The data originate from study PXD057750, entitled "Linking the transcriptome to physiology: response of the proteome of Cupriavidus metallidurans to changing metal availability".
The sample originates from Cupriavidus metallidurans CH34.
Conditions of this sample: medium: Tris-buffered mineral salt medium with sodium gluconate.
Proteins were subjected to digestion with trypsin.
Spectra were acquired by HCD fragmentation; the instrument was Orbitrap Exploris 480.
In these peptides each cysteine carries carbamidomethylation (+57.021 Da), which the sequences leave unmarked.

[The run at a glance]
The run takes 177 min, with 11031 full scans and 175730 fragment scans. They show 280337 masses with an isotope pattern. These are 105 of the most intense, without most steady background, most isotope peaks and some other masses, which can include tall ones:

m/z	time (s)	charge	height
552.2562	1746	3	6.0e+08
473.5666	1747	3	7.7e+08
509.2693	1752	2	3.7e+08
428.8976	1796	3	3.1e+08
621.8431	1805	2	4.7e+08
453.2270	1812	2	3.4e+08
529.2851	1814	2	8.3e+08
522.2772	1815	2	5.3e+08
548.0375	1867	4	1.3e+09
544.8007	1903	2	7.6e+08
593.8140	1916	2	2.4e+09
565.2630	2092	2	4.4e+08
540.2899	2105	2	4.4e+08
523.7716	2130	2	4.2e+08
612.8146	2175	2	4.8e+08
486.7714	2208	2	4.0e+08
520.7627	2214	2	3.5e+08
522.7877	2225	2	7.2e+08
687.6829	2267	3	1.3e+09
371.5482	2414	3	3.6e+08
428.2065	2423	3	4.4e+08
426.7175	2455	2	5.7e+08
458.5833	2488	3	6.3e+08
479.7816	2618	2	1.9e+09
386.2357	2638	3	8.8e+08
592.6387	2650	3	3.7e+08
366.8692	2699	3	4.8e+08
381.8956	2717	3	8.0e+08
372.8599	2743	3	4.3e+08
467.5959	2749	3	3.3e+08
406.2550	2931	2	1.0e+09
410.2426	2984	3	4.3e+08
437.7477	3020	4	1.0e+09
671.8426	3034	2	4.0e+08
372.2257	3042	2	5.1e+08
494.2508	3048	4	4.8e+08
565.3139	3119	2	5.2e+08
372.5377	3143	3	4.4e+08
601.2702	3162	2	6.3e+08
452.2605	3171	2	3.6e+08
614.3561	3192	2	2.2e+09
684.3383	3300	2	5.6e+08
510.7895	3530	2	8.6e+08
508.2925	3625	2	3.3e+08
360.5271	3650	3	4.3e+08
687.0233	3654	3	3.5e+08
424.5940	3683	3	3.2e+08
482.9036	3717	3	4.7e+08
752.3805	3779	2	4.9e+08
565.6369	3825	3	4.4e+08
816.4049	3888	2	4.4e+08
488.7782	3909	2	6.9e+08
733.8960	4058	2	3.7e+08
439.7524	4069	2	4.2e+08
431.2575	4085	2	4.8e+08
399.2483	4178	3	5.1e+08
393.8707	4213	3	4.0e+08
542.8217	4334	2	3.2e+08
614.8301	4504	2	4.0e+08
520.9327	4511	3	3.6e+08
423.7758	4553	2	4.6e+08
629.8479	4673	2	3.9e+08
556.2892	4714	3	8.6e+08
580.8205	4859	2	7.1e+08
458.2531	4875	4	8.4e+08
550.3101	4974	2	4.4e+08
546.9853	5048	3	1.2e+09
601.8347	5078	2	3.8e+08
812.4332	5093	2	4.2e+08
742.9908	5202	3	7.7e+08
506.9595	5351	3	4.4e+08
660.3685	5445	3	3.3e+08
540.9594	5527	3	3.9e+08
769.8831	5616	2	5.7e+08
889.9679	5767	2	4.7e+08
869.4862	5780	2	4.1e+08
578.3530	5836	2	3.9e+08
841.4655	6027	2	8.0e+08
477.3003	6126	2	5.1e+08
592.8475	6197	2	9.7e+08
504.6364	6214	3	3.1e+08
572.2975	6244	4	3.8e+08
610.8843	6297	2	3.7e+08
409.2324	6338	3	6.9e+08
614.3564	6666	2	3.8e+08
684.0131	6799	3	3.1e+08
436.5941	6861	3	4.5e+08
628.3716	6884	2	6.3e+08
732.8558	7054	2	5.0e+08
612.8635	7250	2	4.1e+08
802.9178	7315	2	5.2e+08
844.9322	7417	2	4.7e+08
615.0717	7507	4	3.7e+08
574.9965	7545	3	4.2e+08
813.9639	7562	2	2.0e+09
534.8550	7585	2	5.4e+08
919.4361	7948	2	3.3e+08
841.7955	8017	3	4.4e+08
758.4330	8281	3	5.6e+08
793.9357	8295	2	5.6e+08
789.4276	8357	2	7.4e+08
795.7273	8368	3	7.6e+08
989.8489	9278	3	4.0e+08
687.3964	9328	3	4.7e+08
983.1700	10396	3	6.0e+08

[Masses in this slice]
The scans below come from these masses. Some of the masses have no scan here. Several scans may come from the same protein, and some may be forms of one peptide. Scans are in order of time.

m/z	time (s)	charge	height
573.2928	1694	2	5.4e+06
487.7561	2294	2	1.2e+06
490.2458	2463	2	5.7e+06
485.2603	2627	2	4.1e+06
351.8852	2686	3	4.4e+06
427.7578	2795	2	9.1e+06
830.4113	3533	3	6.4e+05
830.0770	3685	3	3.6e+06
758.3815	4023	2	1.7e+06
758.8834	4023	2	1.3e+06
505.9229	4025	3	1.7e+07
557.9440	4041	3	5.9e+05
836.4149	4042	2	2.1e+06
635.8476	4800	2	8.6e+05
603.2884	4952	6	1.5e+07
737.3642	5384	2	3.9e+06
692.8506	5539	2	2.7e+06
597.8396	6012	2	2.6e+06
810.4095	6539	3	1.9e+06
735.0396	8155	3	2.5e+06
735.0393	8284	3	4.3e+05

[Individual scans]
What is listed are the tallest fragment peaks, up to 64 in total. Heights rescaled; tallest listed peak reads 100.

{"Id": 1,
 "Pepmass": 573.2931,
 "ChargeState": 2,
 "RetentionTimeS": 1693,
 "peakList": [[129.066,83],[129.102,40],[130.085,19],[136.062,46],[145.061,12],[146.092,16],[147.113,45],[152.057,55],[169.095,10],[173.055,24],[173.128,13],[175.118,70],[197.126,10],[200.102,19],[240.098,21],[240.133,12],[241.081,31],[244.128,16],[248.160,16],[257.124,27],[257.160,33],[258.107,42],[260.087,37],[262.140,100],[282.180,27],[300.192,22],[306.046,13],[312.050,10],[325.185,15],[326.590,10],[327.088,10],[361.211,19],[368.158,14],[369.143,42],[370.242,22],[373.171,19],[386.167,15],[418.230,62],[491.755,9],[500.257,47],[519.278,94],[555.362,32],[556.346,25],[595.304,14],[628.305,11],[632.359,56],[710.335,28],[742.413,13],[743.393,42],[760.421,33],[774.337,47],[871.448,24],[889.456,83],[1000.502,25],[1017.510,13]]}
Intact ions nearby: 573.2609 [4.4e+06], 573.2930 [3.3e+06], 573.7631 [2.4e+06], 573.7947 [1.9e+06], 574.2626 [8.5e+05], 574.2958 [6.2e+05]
What it could be:
#1 GAQEQLTGVDK (confidence 0.99)
Source protein: Lipoprotein (Rmet_1069, Q1LPH1)
Fragment matches: 147.113 (y1), 262.140 (y2), 361.211 (y3), 418.230 (y4), 519.278 (y5), 632.359 (y6), 760.421 (y7), 889.456 (y8), 1017.510 (y9), 129.066 (b2), 257.124 (b3), 386.167 (b4), 129.102 (y1-H2O), 130.085 (y1-NH3), 244.128 (y2-H2O), 742.413 (y7-H2O), 743.393 (y7-NH3), 871.448 (y8-H2O), 1000.502 (y9-NH3), 500.257 (y9-H2O(2+)), 240.098 (b3-NH3), 368.158 (b4-H2O), 369.143 (b4-NH3), 200.102 (int AQ), 258.107 (int QE), 373.171 (int TGVD)

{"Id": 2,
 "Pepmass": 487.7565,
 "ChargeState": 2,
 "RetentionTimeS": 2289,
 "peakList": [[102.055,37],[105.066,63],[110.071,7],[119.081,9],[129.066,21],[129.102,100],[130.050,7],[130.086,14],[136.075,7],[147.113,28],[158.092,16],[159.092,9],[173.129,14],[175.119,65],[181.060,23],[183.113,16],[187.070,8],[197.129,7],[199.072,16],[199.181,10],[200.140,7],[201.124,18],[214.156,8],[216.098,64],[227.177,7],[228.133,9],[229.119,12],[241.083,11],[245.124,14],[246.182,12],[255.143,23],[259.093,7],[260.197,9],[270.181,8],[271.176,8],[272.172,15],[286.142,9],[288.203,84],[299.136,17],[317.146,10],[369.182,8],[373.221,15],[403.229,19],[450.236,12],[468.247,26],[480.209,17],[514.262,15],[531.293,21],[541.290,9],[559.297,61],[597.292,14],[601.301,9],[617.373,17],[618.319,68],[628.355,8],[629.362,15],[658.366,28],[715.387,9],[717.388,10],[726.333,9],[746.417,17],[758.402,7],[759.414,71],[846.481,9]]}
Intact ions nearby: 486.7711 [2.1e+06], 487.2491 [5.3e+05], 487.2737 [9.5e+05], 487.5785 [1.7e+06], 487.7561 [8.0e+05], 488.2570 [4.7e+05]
What it could be:
#1 SQTVWTPR (confidence 0.99)
Source protein: Lipoprotein (Rmet_1069, Q1LPH1)
Fragment matches: 175.119 (y1), 272.172 (y2), 373.221 (y3), 559.297 (y4), 658.366 (y5), 759.414 (y6), 216.098 (b2), 317.146 (b3), 158.092 (y1-NH3), 255.143 (y2-NH3), 541.290 (y4-H2O), 199.072 (b2-NH3), 299.136 (b3-H2O), 159.092 (immonium W)

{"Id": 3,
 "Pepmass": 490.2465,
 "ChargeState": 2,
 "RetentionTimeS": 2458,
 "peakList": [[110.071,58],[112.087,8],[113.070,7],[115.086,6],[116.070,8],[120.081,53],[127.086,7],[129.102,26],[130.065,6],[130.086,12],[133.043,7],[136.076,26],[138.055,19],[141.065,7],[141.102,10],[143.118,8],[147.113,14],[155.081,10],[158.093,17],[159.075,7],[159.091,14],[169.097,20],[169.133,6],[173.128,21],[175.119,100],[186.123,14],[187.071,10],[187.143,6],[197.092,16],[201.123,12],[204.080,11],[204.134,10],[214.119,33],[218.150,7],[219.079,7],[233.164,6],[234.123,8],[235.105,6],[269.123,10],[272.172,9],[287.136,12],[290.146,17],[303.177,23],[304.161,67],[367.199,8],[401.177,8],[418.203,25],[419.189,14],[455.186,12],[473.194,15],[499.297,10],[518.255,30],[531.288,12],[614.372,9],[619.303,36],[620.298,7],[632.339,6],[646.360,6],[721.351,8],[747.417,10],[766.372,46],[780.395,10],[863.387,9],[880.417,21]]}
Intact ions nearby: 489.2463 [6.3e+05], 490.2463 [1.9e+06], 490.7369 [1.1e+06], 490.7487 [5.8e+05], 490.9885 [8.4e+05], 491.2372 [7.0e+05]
What it could be:
#1 VNFTVEDR (confidence 0.99)
Source protein: Lipoprotein (Rmet_1069, Q1LPH1)
Fragment matches: 175.119 (y1), 290.146 (y2), 419.189 (y3), 518.255 (y4), 619.303 (y5), 766.372 (y6), 880.417 (y7), 214.119 (b2), 158.093 (y1-NH3), 401.177 (y3-H2O), 863.387 (y7-NH3), 197.092 (b2-NH3), 186.123 (a2), 112.087 (immonium R-NH3), 120.081 (immonium F)

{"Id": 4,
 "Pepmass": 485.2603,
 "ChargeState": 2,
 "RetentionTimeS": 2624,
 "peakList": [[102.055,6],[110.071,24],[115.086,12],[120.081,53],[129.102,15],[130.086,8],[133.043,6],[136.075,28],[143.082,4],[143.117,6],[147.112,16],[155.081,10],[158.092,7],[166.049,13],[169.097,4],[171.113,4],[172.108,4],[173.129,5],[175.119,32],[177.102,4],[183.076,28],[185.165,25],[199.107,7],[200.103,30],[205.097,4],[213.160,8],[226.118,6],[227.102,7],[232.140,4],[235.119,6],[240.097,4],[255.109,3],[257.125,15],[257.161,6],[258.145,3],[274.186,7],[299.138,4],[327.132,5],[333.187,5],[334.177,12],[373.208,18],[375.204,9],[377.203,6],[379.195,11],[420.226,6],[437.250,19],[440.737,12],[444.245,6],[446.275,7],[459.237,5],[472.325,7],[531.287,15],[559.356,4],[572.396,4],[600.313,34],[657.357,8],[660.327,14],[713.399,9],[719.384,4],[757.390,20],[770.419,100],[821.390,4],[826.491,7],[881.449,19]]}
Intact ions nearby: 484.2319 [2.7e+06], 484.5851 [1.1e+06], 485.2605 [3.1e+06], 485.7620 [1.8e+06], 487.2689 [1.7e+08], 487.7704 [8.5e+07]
What it could be:
#1 AQGLYYVR (confidence 0.95)
Source protein: Lipoprotein (Rmet_1069, Q1LPH1)
Fragment matches: 175.119 (y1), 274.186 (y2), 437.250 (y3), 600.313 (y4), 713.399 (y5), 770.419 (y6), 200.103 (b2), 257.125 (b3), 158.092 (y1-NH3), 257.161 (y2-NH3), 420.226 (y3-NH3), 377.203 (y6-NH3(2+)), 881.449 (y7-NH3), 183.076 (b2-NH3), 240.097 (b3-NH3), 172.108 (a2), 143.117 (int GL-CO), 171.113 (int GL), 299.138 (int YY-CO), 327.132 (int YY), 334.177 (int GLY), 136.075 (immonium Y)
Likely co-fragmented peptide: HPAVQEACIIGTR/3 at m/z 484.58, with 235.119 (b2), 333.187 (y3), 446.275 (y4), 559.356 (y5), 719.384 (y6)

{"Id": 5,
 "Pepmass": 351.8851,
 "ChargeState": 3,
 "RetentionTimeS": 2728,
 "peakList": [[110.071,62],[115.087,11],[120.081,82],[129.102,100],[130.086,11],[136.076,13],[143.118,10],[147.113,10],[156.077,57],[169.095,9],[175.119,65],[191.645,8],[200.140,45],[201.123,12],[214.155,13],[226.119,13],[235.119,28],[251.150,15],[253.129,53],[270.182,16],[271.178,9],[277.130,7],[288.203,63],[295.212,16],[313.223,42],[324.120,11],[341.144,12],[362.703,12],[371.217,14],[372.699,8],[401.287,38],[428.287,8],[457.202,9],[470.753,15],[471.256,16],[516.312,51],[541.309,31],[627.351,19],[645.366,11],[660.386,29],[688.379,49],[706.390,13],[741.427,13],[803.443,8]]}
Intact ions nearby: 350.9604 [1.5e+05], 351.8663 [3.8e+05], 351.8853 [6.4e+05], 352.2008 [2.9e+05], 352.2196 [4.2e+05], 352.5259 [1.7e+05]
What it could be:
#1 AKIPQDIIR (confidence 0.99)
Source protein: Lipoprotein (Rmet_1069, Q1LPH1)
Fragment matches: 175.119 (y1), 288.203 (y2), 401.287 (y3), 516.312 (y4), 741.427 (y6), 371.217 (y6(2+)), 200.140 (b2), 313.223 (b3), 271.178 (y2-NH3), 627.351 (y5-NH3), 362.703 (y6-NH3(2+)), 295.212 (b3-H2O), 341.144 (int PQD)

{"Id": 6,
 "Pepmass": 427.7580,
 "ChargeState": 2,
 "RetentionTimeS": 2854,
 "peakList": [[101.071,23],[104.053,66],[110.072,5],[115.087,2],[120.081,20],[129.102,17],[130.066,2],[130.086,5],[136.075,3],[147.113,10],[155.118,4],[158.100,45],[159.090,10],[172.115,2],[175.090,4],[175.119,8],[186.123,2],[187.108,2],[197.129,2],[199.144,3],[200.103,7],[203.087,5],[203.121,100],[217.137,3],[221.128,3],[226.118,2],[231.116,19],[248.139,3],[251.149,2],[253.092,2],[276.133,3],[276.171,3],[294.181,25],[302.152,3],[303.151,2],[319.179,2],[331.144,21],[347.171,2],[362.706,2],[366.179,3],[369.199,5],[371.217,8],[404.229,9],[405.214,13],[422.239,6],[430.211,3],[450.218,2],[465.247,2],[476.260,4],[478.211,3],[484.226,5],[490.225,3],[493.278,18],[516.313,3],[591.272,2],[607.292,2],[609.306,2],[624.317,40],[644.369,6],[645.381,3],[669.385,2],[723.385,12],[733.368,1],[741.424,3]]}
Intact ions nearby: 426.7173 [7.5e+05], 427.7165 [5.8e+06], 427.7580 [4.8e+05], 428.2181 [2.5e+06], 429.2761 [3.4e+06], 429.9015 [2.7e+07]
Against scan 5, this peptide measures about 199.13 Da lighter. Shared peaks include that scan's y1, y4, y6 and y6(2+).
What it could be:
#1 IPQDIIR (confidence 0.90)
Source protein: Lipoprotein (Rmet_1069, Q1LPH1)
Fragment matches: 175.119 (y1), 516.313 (y4), 644.369 (y5), 741.424 (y6), 371.217 (y6(2+)), 362.706 (y6-NH3(2+)), 101.071 (immonium Q)
Likely co-fragmented peptide: MVMAQFK/2 at m/z 427.72, with 147.113 (y1), 231.116 (b2), 294.181 (y2), 422.239 (y3), 493.278 (y4), 624.317 (y5), 723.385 (y6)

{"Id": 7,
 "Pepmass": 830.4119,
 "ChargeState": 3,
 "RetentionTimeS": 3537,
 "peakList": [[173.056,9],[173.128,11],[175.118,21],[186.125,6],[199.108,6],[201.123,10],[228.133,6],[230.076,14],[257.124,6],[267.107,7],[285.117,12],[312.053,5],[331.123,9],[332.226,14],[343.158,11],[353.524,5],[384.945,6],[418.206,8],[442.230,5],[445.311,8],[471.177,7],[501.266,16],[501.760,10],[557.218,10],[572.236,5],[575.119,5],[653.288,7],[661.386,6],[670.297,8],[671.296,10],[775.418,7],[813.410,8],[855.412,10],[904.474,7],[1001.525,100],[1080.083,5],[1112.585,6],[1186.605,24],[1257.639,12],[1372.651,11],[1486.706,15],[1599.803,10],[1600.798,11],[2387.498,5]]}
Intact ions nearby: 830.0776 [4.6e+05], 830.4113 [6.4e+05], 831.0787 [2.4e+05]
What it could be:
#1 GN[+0.9840]GTGTTVTVLNDAGQPENSEIGKK with an M+1 precursor (confidence 0.90)
Source protein: Lipoprotein (Rmet_1069, Q1LPH1)
Fragment matches: 332.226 (y3), 445.311 (y4), 661.386 (y6), 775.418 (y7), 904.474 (y8), 1001.525 (y9), 501.266 (y9(2+)), 1186.605 (y11), 1257.639 (y12), 1372.651 (y13), 1486.706 (y14), 1599.803 (y15), 173.056 (b2), 230.076 (b3), 331.123 (b4), 471.177 (b6-H2O), 572.236 (b7-H2O), 671.296 (b8-H2O), 173.128 (int TV-CO), 201.123 (int TV), 228.133 (int LN), 257.124 (int AGQ), 343.158 (int LND), 442.230 (int VLND), 557.218 (int PENSE), 670.297 (int PENSEI), 1600.798 (y15 iso1)

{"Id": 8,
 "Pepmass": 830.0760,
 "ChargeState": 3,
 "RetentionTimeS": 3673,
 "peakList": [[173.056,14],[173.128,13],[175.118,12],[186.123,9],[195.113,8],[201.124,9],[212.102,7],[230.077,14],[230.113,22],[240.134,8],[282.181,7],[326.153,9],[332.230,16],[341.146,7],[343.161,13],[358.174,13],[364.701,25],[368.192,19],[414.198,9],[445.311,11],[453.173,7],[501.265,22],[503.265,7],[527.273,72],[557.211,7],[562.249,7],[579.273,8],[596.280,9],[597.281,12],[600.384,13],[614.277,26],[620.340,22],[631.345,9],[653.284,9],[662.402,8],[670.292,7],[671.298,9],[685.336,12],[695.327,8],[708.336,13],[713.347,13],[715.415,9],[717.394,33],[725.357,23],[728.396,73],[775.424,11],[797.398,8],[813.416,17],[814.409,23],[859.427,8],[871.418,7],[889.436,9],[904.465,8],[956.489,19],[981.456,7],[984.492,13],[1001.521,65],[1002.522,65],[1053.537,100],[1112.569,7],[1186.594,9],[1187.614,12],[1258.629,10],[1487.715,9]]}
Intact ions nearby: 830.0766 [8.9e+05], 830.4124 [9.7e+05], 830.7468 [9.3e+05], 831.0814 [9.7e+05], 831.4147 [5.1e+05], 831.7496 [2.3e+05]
What it could be:
#1 GN[+0.9840]GTGTTVTVLNDAGQPENSEIGKK (confidence 0.85)
Source protein: Lipoprotein (Rmet_1069, Q1LPH1)
Fragment matches: 332.230 (y3), 445.311 (y4), 775.424 (y7), 904.465 (y8), 1001.521 (y9), 501.265 (y9(2+)), 1186.594 (y11), 173.056 (b2), 230.077 (b3), 889.436 (b10), 1002.522 (b11), 1487.715 (b16), 1112.569 (y10-NH3), 671.298 (b8-H2O), 871.418 (b10-H2O), 984.492 (b11-H2O), 341.146 (int PEN), 343.161 (int LND), 414.198 (int LNDA)

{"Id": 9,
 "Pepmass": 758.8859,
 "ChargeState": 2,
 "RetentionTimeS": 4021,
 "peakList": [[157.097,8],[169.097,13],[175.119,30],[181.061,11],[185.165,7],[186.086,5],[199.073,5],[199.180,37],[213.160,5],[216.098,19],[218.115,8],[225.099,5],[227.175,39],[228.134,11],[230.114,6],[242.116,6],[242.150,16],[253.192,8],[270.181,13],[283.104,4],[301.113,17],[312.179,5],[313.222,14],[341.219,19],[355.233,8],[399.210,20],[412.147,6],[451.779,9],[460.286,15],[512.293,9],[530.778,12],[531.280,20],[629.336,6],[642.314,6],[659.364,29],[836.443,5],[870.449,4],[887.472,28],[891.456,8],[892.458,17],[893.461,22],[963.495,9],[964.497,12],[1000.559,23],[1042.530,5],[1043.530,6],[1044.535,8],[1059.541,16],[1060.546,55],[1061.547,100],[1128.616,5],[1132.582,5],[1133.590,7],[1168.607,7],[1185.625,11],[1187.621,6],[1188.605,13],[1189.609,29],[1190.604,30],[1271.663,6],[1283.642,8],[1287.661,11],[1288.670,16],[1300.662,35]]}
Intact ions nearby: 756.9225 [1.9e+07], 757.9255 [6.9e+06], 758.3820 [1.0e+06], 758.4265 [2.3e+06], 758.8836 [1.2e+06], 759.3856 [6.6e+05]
What it could be:
#1 SQN[+0.9840]GQLEVFISHR with an M+1 precursor (confidence 0.90)
Source protein: Lipoprotein (Rmet_1069, Q1LPH1)
Fragment matches: 175.119 (y1), 312.179 (y2), 399.210 (y3), 512.293 (y4), 659.364 (y5), 887.472 (y7), 1000.559 (y8), 1128.616 (y9), 1300.662 (y11), 216.098 (b2), 870.449 (y7-NH3), 1168.607 (y10-NH3), 1283.642 (y11-NH3), 199.073 (b2-NH3), 301.113 (int QN[+0.9840]G)

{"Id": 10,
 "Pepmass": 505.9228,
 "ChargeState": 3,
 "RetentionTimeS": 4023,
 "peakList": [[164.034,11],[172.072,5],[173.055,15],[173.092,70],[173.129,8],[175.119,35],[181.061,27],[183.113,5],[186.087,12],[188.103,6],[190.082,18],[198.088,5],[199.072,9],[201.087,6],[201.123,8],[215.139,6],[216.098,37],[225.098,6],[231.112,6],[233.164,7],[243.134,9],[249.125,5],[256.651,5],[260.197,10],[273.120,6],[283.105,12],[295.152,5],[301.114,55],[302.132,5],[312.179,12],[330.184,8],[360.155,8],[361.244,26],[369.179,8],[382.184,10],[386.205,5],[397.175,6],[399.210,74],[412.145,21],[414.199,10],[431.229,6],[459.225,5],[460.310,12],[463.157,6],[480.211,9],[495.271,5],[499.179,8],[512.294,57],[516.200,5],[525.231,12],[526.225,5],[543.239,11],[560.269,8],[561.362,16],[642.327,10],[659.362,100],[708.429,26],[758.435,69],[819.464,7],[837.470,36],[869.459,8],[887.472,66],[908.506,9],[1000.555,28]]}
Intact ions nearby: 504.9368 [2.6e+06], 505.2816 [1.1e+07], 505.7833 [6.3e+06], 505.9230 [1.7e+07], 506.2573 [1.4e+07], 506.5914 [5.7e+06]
What it could be:
#1 SQN[+0.9840]GQLEVFISHR (confidence 0.90)
Source protein: Lipoprotein (Rmet_1069, Q1LPH1)
Fragment matches: 175.119 (y1), 312.179 (y2), 399.210 (y3), 512.294 (y4), 256.651 (y4(2+)), 659.362 (y5), 330.184 (y5(2+)), 758.435 (y6), 887.472 (y7), 1000.555 (y8), 216.098 (b2), 516.200 (b5), 295.152 (y2-NH3), 382.184 (y3-NH3), 495.271 (y4-NH3), 869.459 (y7-H2O), 198.088 (b2-H2O), 199.072 (b2-NH3), 499.179 (b5-NH3), 188.103 (a2), 173.055 (int N[+0.9840]G), 173.129 (int IS-CO), 183.113 (int IS-H2O), 186.087 (int GQ), 201.123 (int IS), 215.139 (int LE-CO), 225.098 (int SH), 243.134 (int LE), 301.114 (int QN[+0.9840]G), 414.199 (int N[+0.9840]GQL)

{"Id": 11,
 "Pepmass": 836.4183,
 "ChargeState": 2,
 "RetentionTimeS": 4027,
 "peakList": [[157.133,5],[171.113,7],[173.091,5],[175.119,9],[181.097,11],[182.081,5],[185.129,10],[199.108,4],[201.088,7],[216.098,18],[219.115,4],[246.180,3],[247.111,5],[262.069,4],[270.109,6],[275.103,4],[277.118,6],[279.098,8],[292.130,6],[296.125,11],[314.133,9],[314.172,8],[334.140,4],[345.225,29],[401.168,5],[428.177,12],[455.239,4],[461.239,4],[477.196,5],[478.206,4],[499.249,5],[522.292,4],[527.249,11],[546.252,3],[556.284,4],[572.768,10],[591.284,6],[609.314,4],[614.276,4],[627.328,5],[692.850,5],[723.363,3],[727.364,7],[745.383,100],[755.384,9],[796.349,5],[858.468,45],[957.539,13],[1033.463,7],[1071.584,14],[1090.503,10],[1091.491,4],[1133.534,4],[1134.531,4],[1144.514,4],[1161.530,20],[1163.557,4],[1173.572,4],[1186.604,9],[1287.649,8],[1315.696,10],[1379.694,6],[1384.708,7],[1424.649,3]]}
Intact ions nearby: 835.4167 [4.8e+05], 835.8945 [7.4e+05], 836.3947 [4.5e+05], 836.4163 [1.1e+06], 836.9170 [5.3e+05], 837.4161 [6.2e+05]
What it could be:
#1 EASPTDNVLPSTDGIR (confidence 0.90)
Source protein: Lipoprotein (Rmet_1069, Q1LPH1)
Fragment matches: 175.119 (y1), 345.225 (y3), 745.383 (y7), 858.468 (y8), 957.539 (y9), 1071.584 (y10), 1186.604 (y11), 1287.649 (y12), 1384.708 (y13), 692.850 (y13(2+)), 201.088 (b2), 727.364 (y7-H2O), 270.109 (b3-H2O), 796.349 (b8-H2O), 173.091 (a2), 171.113 (int GI), 181.097 (int PT-H2O), 199.108 (int PT), 296.125 (int PTD-H2O), 314.133 (int PTD), 401.168 (int SPTD), 428.177 (int PTDN), 527.249 (int PTDNV)

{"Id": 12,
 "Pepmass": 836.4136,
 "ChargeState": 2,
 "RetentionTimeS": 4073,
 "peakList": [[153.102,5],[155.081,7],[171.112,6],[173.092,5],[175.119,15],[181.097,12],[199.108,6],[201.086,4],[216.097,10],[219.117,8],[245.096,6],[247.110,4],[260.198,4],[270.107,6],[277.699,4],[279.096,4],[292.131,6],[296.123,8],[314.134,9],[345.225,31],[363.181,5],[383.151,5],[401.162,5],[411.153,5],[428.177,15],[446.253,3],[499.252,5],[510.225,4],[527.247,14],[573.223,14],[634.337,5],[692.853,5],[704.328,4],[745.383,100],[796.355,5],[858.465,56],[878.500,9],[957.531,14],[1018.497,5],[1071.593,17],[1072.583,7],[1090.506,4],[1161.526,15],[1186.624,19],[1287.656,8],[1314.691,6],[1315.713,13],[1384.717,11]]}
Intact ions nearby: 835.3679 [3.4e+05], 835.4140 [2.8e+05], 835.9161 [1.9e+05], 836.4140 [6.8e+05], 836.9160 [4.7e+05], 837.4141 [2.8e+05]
The same precursor as scan 11. Recurring here: scan 11's y7, y8, y9, y10, y11, y12, y13 and y13(2+).
What it could be:
#1 EASPTDNVLPSTDGIR (confidence 0.99)
Source protein: Lipoprotein (Rmet_1069, Q1LPH1)
Fragment matches: 175.119 (y1), 345.225 (y3), 745.383 (y7), 858.465 (y8), 957.531 (y9), 1071.593 (y10), 1186.624 (y11), 1287.656 (y12), 1384.717 (y13), 692.853 (y13(2+)), 201.086 (b2), 270.107 (b3-H2O), 796.355 (b8-H2O), 173.092 (a2), 171.112 (int GI), 181.097 (int PT-H2O), 199.108 (int PT), 296.123 (int PTD-H2O), 314.134 (int PTD), 428.177 (int PTDN), 527.247 (int PTDNV)

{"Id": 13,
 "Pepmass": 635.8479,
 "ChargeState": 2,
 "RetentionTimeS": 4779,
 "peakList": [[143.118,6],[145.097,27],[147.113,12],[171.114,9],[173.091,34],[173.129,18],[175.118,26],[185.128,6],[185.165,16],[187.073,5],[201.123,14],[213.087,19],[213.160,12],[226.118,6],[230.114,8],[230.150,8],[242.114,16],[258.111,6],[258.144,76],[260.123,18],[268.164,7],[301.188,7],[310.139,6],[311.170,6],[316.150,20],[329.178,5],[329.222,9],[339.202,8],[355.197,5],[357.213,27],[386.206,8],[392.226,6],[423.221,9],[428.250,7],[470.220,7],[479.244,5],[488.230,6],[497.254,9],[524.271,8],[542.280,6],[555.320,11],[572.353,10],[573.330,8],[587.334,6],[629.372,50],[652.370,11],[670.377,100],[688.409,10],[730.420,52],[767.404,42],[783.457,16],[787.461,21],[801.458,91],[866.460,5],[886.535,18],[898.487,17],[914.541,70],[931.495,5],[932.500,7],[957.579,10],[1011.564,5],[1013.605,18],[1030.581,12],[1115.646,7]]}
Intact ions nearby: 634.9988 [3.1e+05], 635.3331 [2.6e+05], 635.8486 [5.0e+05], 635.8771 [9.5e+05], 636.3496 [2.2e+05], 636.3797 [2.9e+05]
What it could be:
#1 TASLDIPPDLTK (confidence 0.99)
Source protein: Lipoprotein (Rmet_1069, Q1LPH1)
Fragment matches: 147.113 (y1), 573.330 (y5), 670.377 (y6), 783.457 (y7), 392.226 (y7(2+)), 898.487 (y8), 1011.564 (y9), 173.091 (b2), 260.123 (b3), 488.230 (b5), 230.150 (y2-H2O), 555.320 (y5-H2O), 652.370 (y6-H2O), 242.114 (b3-H2O), 355.197 (b4-H2O), 470.220 (b5-H2O), 145.097 (a2), 310.139 (int PPD), 316.150 (int SLD), 423.221 (int DIPP), 524.271 (int PPDLT)
Likely co-fragmented peptide: SGIVLATGGGAVLR/2 at m/z 635.88, with 175.118 (y1), 258.144 (b3), 357.213 (b4), 572.353 (y6), 629.372 (y7), 730.420 (y8), 801.458 (y9), 914.541 (y10), 1013.605 (y11)

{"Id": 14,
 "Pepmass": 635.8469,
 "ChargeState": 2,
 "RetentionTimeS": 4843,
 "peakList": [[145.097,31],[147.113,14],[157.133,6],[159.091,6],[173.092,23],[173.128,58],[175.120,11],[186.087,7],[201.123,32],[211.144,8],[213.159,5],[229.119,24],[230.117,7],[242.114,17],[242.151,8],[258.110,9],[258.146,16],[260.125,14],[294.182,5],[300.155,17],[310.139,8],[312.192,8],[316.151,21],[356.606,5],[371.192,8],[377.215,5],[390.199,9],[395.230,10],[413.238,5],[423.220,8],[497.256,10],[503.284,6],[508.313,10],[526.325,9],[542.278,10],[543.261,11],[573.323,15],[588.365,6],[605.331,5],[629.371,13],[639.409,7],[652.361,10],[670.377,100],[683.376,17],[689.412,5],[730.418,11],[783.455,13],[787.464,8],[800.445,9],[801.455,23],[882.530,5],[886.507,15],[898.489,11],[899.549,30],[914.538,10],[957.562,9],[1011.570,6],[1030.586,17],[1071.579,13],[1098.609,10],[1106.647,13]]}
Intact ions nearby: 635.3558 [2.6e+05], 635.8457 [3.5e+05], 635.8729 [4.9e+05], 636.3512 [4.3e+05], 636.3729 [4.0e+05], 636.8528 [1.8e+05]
The same precursor as scan 13. Recurring here: scan 13's b2, b3, y1, y5, y6, y7, y8 and y9.
What it could be:
#1 TASLDIPPDLTK (confidence 0.99)
Source protein: Lipoprotein (Rmet_1069, Q1LPH1)
Fragment matches: 147.113 (y1), 573.323 (y5), 670.377 (y6), 783.455 (y7), 898.489 (y8), 1011.570 (y9), 1098.609 (y10), 173.092 (b2), 260.125 (b3), 652.361 (y6-H2O), 242.114 (b3-H2O), 145.097 (a2), 310.139 (int PPD), 316.151 (int SLD), 423.220 (int DIPP)

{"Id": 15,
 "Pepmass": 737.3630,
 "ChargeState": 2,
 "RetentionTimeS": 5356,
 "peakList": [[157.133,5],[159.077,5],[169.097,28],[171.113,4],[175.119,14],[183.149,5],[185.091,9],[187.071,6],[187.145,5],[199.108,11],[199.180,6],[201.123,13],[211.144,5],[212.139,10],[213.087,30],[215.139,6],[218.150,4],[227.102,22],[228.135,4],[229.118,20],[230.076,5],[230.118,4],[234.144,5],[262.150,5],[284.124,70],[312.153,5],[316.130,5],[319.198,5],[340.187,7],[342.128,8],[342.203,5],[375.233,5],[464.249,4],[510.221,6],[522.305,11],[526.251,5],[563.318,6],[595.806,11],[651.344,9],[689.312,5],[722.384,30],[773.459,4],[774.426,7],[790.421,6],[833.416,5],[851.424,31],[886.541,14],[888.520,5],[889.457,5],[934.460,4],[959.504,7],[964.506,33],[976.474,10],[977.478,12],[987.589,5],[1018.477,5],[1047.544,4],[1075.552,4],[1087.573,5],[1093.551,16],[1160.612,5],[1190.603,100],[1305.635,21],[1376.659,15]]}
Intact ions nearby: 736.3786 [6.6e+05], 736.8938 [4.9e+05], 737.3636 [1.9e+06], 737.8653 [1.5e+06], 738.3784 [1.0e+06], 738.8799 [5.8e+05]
What it could be:
#1 PADPELEAEFLSR (confidence 0.99)
Source protein: Lipoprotein (Rmet_1069, Q1LPH1)
Fragment matches: 175.119 (y1), 262.150 (y2), 375.233 (y3), 522.305 (y4), 651.344 (y5), 722.384 (y6), 851.424 (y7), 964.506 (y8), 1093.551 (y9), 1190.603 (y10), 595.806 (y10(2+)), 1305.635 (y11), 1376.659 (y12), 169.097 (b2), 284.124 (b3), 510.221 (b5), 833.416 (y7-H2O), 1075.552 (y9-H2O), 159.077 (int AD-CO), 185.091 (int DP-CO), 187.071 (int AD), 199.108 (int PE-CO), 201.123 (int LS), 213.087 (int DP), 227.102 (int PE), 340.187 (int PEL), 342.128 (int DPE)

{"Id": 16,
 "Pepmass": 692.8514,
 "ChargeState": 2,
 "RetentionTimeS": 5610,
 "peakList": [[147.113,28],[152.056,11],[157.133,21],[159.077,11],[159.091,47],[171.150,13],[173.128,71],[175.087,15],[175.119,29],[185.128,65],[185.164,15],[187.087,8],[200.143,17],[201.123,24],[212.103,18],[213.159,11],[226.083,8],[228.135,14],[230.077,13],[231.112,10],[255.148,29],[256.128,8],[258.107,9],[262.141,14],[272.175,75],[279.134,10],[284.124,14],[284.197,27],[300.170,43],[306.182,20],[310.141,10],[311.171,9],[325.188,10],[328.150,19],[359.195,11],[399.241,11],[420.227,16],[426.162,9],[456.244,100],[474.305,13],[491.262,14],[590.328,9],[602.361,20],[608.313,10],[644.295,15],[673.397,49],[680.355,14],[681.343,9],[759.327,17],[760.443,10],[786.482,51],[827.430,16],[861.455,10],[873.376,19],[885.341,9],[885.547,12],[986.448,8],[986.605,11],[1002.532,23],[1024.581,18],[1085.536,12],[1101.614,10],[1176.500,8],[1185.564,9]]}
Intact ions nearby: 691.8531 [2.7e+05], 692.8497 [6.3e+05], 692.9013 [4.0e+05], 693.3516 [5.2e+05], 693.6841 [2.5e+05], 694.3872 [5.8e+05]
What it could be:
#1 WLVINN[+0.9840]GMPPDK (confidence 0.98)
Source protein: Lipoprotein (Rmet_1069, Q1LPH1)
Fragment matches: 147.113 (y1), 262.141 (y2), 359.195 (y3), 456.244 (y4), 644.295 (y6), 759.327 (y7), 873.376 (y8), 986.448 (y9), 1085.536 (y10), 300.170 (b2), 399.241 (b3), 272.175 (a2), 310.141 (int PPD), 159.091 (immonium W)

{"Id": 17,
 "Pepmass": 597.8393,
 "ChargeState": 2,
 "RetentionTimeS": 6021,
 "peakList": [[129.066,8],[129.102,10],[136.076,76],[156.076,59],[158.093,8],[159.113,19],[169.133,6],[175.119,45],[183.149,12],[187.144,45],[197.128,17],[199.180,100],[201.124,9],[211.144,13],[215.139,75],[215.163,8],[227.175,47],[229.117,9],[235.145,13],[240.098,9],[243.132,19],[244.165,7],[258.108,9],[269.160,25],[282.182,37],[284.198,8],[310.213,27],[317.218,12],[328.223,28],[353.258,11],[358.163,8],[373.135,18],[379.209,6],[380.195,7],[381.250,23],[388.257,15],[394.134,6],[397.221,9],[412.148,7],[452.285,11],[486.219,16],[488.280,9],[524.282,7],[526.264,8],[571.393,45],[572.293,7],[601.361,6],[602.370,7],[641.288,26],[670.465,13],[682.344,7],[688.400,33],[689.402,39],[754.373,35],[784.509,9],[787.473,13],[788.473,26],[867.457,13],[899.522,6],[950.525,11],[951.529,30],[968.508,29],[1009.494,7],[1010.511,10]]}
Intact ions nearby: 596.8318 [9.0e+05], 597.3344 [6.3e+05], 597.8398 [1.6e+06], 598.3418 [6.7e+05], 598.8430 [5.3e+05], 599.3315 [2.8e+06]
What it could be:
#1 ILTLLDEQLH (confidence 0.99)
Source protein: Lipoprotein (Rmet_1069, Q1LPH1)
Fragment matches: 156.076 (y1), 269.160 (y2), 397.221 (y3), 526.264 (y4), 641.288 (y5), 754.373 (y6), 867.457 (y7), 968.508 (y8), 227.175 (b2), 328.223 (b3), 379.209 (y3-H2O), 380.195 (y3-NH3), 310.213 (b3-H2O), 199.180 (a2), 358.163 (int LDE), 373.135 (int DEQ), 486.219 (int LDEQ)

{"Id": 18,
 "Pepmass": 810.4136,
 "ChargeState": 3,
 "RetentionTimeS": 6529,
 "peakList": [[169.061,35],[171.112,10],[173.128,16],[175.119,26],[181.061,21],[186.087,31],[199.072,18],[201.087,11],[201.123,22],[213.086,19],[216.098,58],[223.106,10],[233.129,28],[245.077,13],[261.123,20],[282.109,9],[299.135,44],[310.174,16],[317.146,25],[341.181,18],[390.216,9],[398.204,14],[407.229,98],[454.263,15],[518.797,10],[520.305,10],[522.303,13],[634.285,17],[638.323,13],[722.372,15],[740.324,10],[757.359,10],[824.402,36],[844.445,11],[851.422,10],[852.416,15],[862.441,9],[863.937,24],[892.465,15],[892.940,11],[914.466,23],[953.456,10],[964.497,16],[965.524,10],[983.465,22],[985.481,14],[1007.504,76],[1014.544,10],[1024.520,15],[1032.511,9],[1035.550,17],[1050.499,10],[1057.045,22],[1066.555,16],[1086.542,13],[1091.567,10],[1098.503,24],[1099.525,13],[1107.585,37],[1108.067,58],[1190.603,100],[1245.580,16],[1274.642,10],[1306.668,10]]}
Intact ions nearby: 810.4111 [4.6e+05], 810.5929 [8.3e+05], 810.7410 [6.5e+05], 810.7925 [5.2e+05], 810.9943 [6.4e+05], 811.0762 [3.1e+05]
Compared with scan 15, the neutral mass is about 955.51 Da heavier. The peaks in common include that scan's y1, y4, y6, y7, y8 and y10.
What it could be:
#1 SQTVWTPRPADPELEAEFLSR (confidence 0.90)
Source protein: Lipoprotein (Rmet_1069, Q1LPH1)
Fragment matches: 175.119 (y1), 522.303 (y4), 722.372 (y6), 851.422 (y7), 964.497 (y8), 1190.603 (y10), 863.937 (y15(2+)), 914.466 (y16(2+)), 1007.504 (y17(2+)), 1057.045 (y18(2+)), 216.098 (b2), 317.146 (b3), 199.072 (b2-NH3), 299.135 (b3-H2O), 398.204 (b4-H2O), 1035.550 (b9-H2O)

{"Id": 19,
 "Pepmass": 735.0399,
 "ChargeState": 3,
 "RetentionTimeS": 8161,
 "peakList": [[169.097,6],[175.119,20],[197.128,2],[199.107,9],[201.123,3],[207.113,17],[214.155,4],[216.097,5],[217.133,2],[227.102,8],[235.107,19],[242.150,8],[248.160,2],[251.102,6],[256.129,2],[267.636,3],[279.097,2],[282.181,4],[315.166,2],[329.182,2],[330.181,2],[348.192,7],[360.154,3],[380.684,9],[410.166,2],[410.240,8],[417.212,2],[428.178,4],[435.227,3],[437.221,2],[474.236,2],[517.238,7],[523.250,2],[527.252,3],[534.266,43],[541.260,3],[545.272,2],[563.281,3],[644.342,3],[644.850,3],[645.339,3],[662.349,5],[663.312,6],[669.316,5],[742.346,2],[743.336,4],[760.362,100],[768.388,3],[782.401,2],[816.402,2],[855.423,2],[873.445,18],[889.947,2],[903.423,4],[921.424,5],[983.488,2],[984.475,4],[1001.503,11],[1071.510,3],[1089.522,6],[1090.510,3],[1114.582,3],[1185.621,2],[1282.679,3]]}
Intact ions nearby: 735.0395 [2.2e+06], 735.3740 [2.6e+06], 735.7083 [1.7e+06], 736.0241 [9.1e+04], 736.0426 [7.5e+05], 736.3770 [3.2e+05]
What it could be:
#1 SFLSQVN[+0.9840]GSPALQLPEPFDR (confidence 0.95)
Source protein: Lipoprotein (Rmet_1069, Q1LPH1)
Fragment matches: 175.119 (y1), 534.266 (y4), 267.636 (y4(2+)), 663.312 (y5), 760.362 (y6), 380.684 (y6(2+)), 873.445 (y7), 1001.503 (y8), 1114.582 (y9), 1185.621 (y10), 1282.679 (y11), 235.107 (b2), 348.192 (b3), 435.227 (b4), 563.281 (b5), 662.349 (b6), 921.424 (b9), 1089.522 (b11), 517.238 (y4-NH3), 742.346 (y6-H2O), 743.336 (y6-NH3), 983.488 (y8-H2O), 984.475 (y8-NH3), 330.181 (b3-H2O), 417.212 (b4-H2O), 545.272 (b5-H2O), 644.342 (b6-H2O), 903.423 (b9-H2O), 1071.510 (b11-H2O), 207.113 (a2), 169.097 (int PA), 199.107 (int PE-CO), 201.123 (int LS), 214.155 (int LQ-CO), 216.097 (int SQ), 227.102 (int PE), 242.150 (int LQ), 256.129 (int SPA), 282.181 (int PAL), 315.166 (int SQV), 329.182 (int LSQ), 360.154 (int PFD), 410.240 (int PALQ)

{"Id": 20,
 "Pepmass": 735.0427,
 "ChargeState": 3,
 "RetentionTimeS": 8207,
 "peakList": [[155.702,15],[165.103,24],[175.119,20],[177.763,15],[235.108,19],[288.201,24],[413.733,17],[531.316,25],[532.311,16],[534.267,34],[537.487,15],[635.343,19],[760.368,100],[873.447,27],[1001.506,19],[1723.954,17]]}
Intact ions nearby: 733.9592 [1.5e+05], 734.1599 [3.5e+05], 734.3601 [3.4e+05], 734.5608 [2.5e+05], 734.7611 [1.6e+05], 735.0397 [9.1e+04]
What it could be:
#1 SFLSQVN[+0.9840]GSPALQLPEPFDR (confidence 0.45)
#2 SFLSQVNGSPALQLPEPFDR with an M+1 precursor (confidence 0.40)
The 1 Da shift has two readings: isotope or deamidation.
Source protein: Lipoprotein (Rmet_1069, Q1LPH1)
Fragment matches for the leading candidate: 175.119 (y1), 534.267 (y4), 760.368 (y6), 873.447 (y7), 1001.506 (y8), 235.108 (b2)

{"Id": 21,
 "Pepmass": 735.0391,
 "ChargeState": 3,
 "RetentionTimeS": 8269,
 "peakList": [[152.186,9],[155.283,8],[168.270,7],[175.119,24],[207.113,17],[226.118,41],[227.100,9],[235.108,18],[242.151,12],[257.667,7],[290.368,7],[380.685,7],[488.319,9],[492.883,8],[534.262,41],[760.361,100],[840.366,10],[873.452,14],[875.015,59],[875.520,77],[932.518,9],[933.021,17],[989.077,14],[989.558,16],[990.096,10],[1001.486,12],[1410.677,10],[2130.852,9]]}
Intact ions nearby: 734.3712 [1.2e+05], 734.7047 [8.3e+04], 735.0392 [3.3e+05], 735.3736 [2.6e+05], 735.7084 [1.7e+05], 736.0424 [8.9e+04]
The same precursor as scan 19, but 2 min later. The peaks in common include scan 19's b2, y1, y4, y6, y6(2+) and y7.
What it could be:
#1 SFLSQVN[+0.9840]GSPALQLPEPFDR (confidence 0.80)
Source protein: Lipoprotein (Rmet_1069, Q1LPH1), if the peptide is right
Fragment matches: 175.119 (y1), 534.262 (y4), 760.361 (y6), 380.685 (y6(2+)), 873.452 (y7), 235.108 (b2), 207.113 (a2), 242.151 (int LQ)

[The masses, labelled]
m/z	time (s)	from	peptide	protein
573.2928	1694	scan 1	GAQEQLTGVDK	Lipoprotein (Q1LPH1)
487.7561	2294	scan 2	SQTVWTPR	Lipoprotein (Q1LPH1)
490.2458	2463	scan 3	VNFTVEDR	Lipoprotein (Q1LPH1)
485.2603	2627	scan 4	AQGLYYVR	Lipoprotein (Q1LPH1)
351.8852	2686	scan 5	AKIPQDIIR	Lipoprotein (Q1LPH1)
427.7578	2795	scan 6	IPQDIIR	Lipoprotein (Q1LPH1)
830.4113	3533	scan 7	GN[+0.9840]GTGTTVTVLNDAGQPENSEIGKK with an M+1 precursor	Lipoprotein (Q1LPH1)
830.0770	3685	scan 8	GN[+0.9840]GTGTTVTVLNDAGQPENSEIGKK	Lipoprotein (Q1LPH1)
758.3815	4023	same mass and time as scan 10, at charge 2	SQN[+0.9840]GQLEVFISHR	Lipoprotein (Q1LPH1)
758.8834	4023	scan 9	SQN[+0.9840]GQLEVFISHR with an M+1 precursor	Lipoprotein (Q1LPH1)
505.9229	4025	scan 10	SQN[+0.9840]GQLEVFISHR	Lipoprotein (Q1LPH1)
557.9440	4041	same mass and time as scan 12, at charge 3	EASPTDNVLPSTDGIR	Lipoprotein (Q1LPH1)
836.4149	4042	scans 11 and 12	EASPTDNVLPSTDGIR	Lipoprotein (Q1LPH1)
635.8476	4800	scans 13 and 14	TASLDIPPDLTK	Lipoprotein (Q1LPH1)
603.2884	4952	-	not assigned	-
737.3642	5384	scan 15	PADPELEAEFLSR	Lipoprotein (Q1LPH1)
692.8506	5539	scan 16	WLVINN[+0.9840]GMPPDK	Lipoprotein (Q1LPH1)
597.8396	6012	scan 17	ILTLLDEQLH	Lipoprotein (Q1LPH1)
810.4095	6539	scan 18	SQTVWTPRPADPELEAEFLSR	Lipoprotein (Q1LPH1)
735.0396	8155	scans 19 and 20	SFLSQVN[+0.9840]GSPALQLPEPFDR	Lipoprotein (Q1LPH1)
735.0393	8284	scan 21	SFLSQVN[+0.9840]GSPALQLPEPFDR (uncertain)	Lipoprotein (Q1LPH1), if the peptide is right

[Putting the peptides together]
- Scans 1, 2, 3, 4, 5, 6, 7, 8, 9, 10, 11, 12, 13, 14, 15, 16, 17, 18, 19 and 20: 15 peptides of Lipoprotein (Rmet_1069, Q1LPH1). These scans cover residues 52-63, 92-107, 116-127, 162-170, 196-240, 295-314, 326-333, 336-343 and 379-413 of its 413 residues. Scan 21 may belong here too.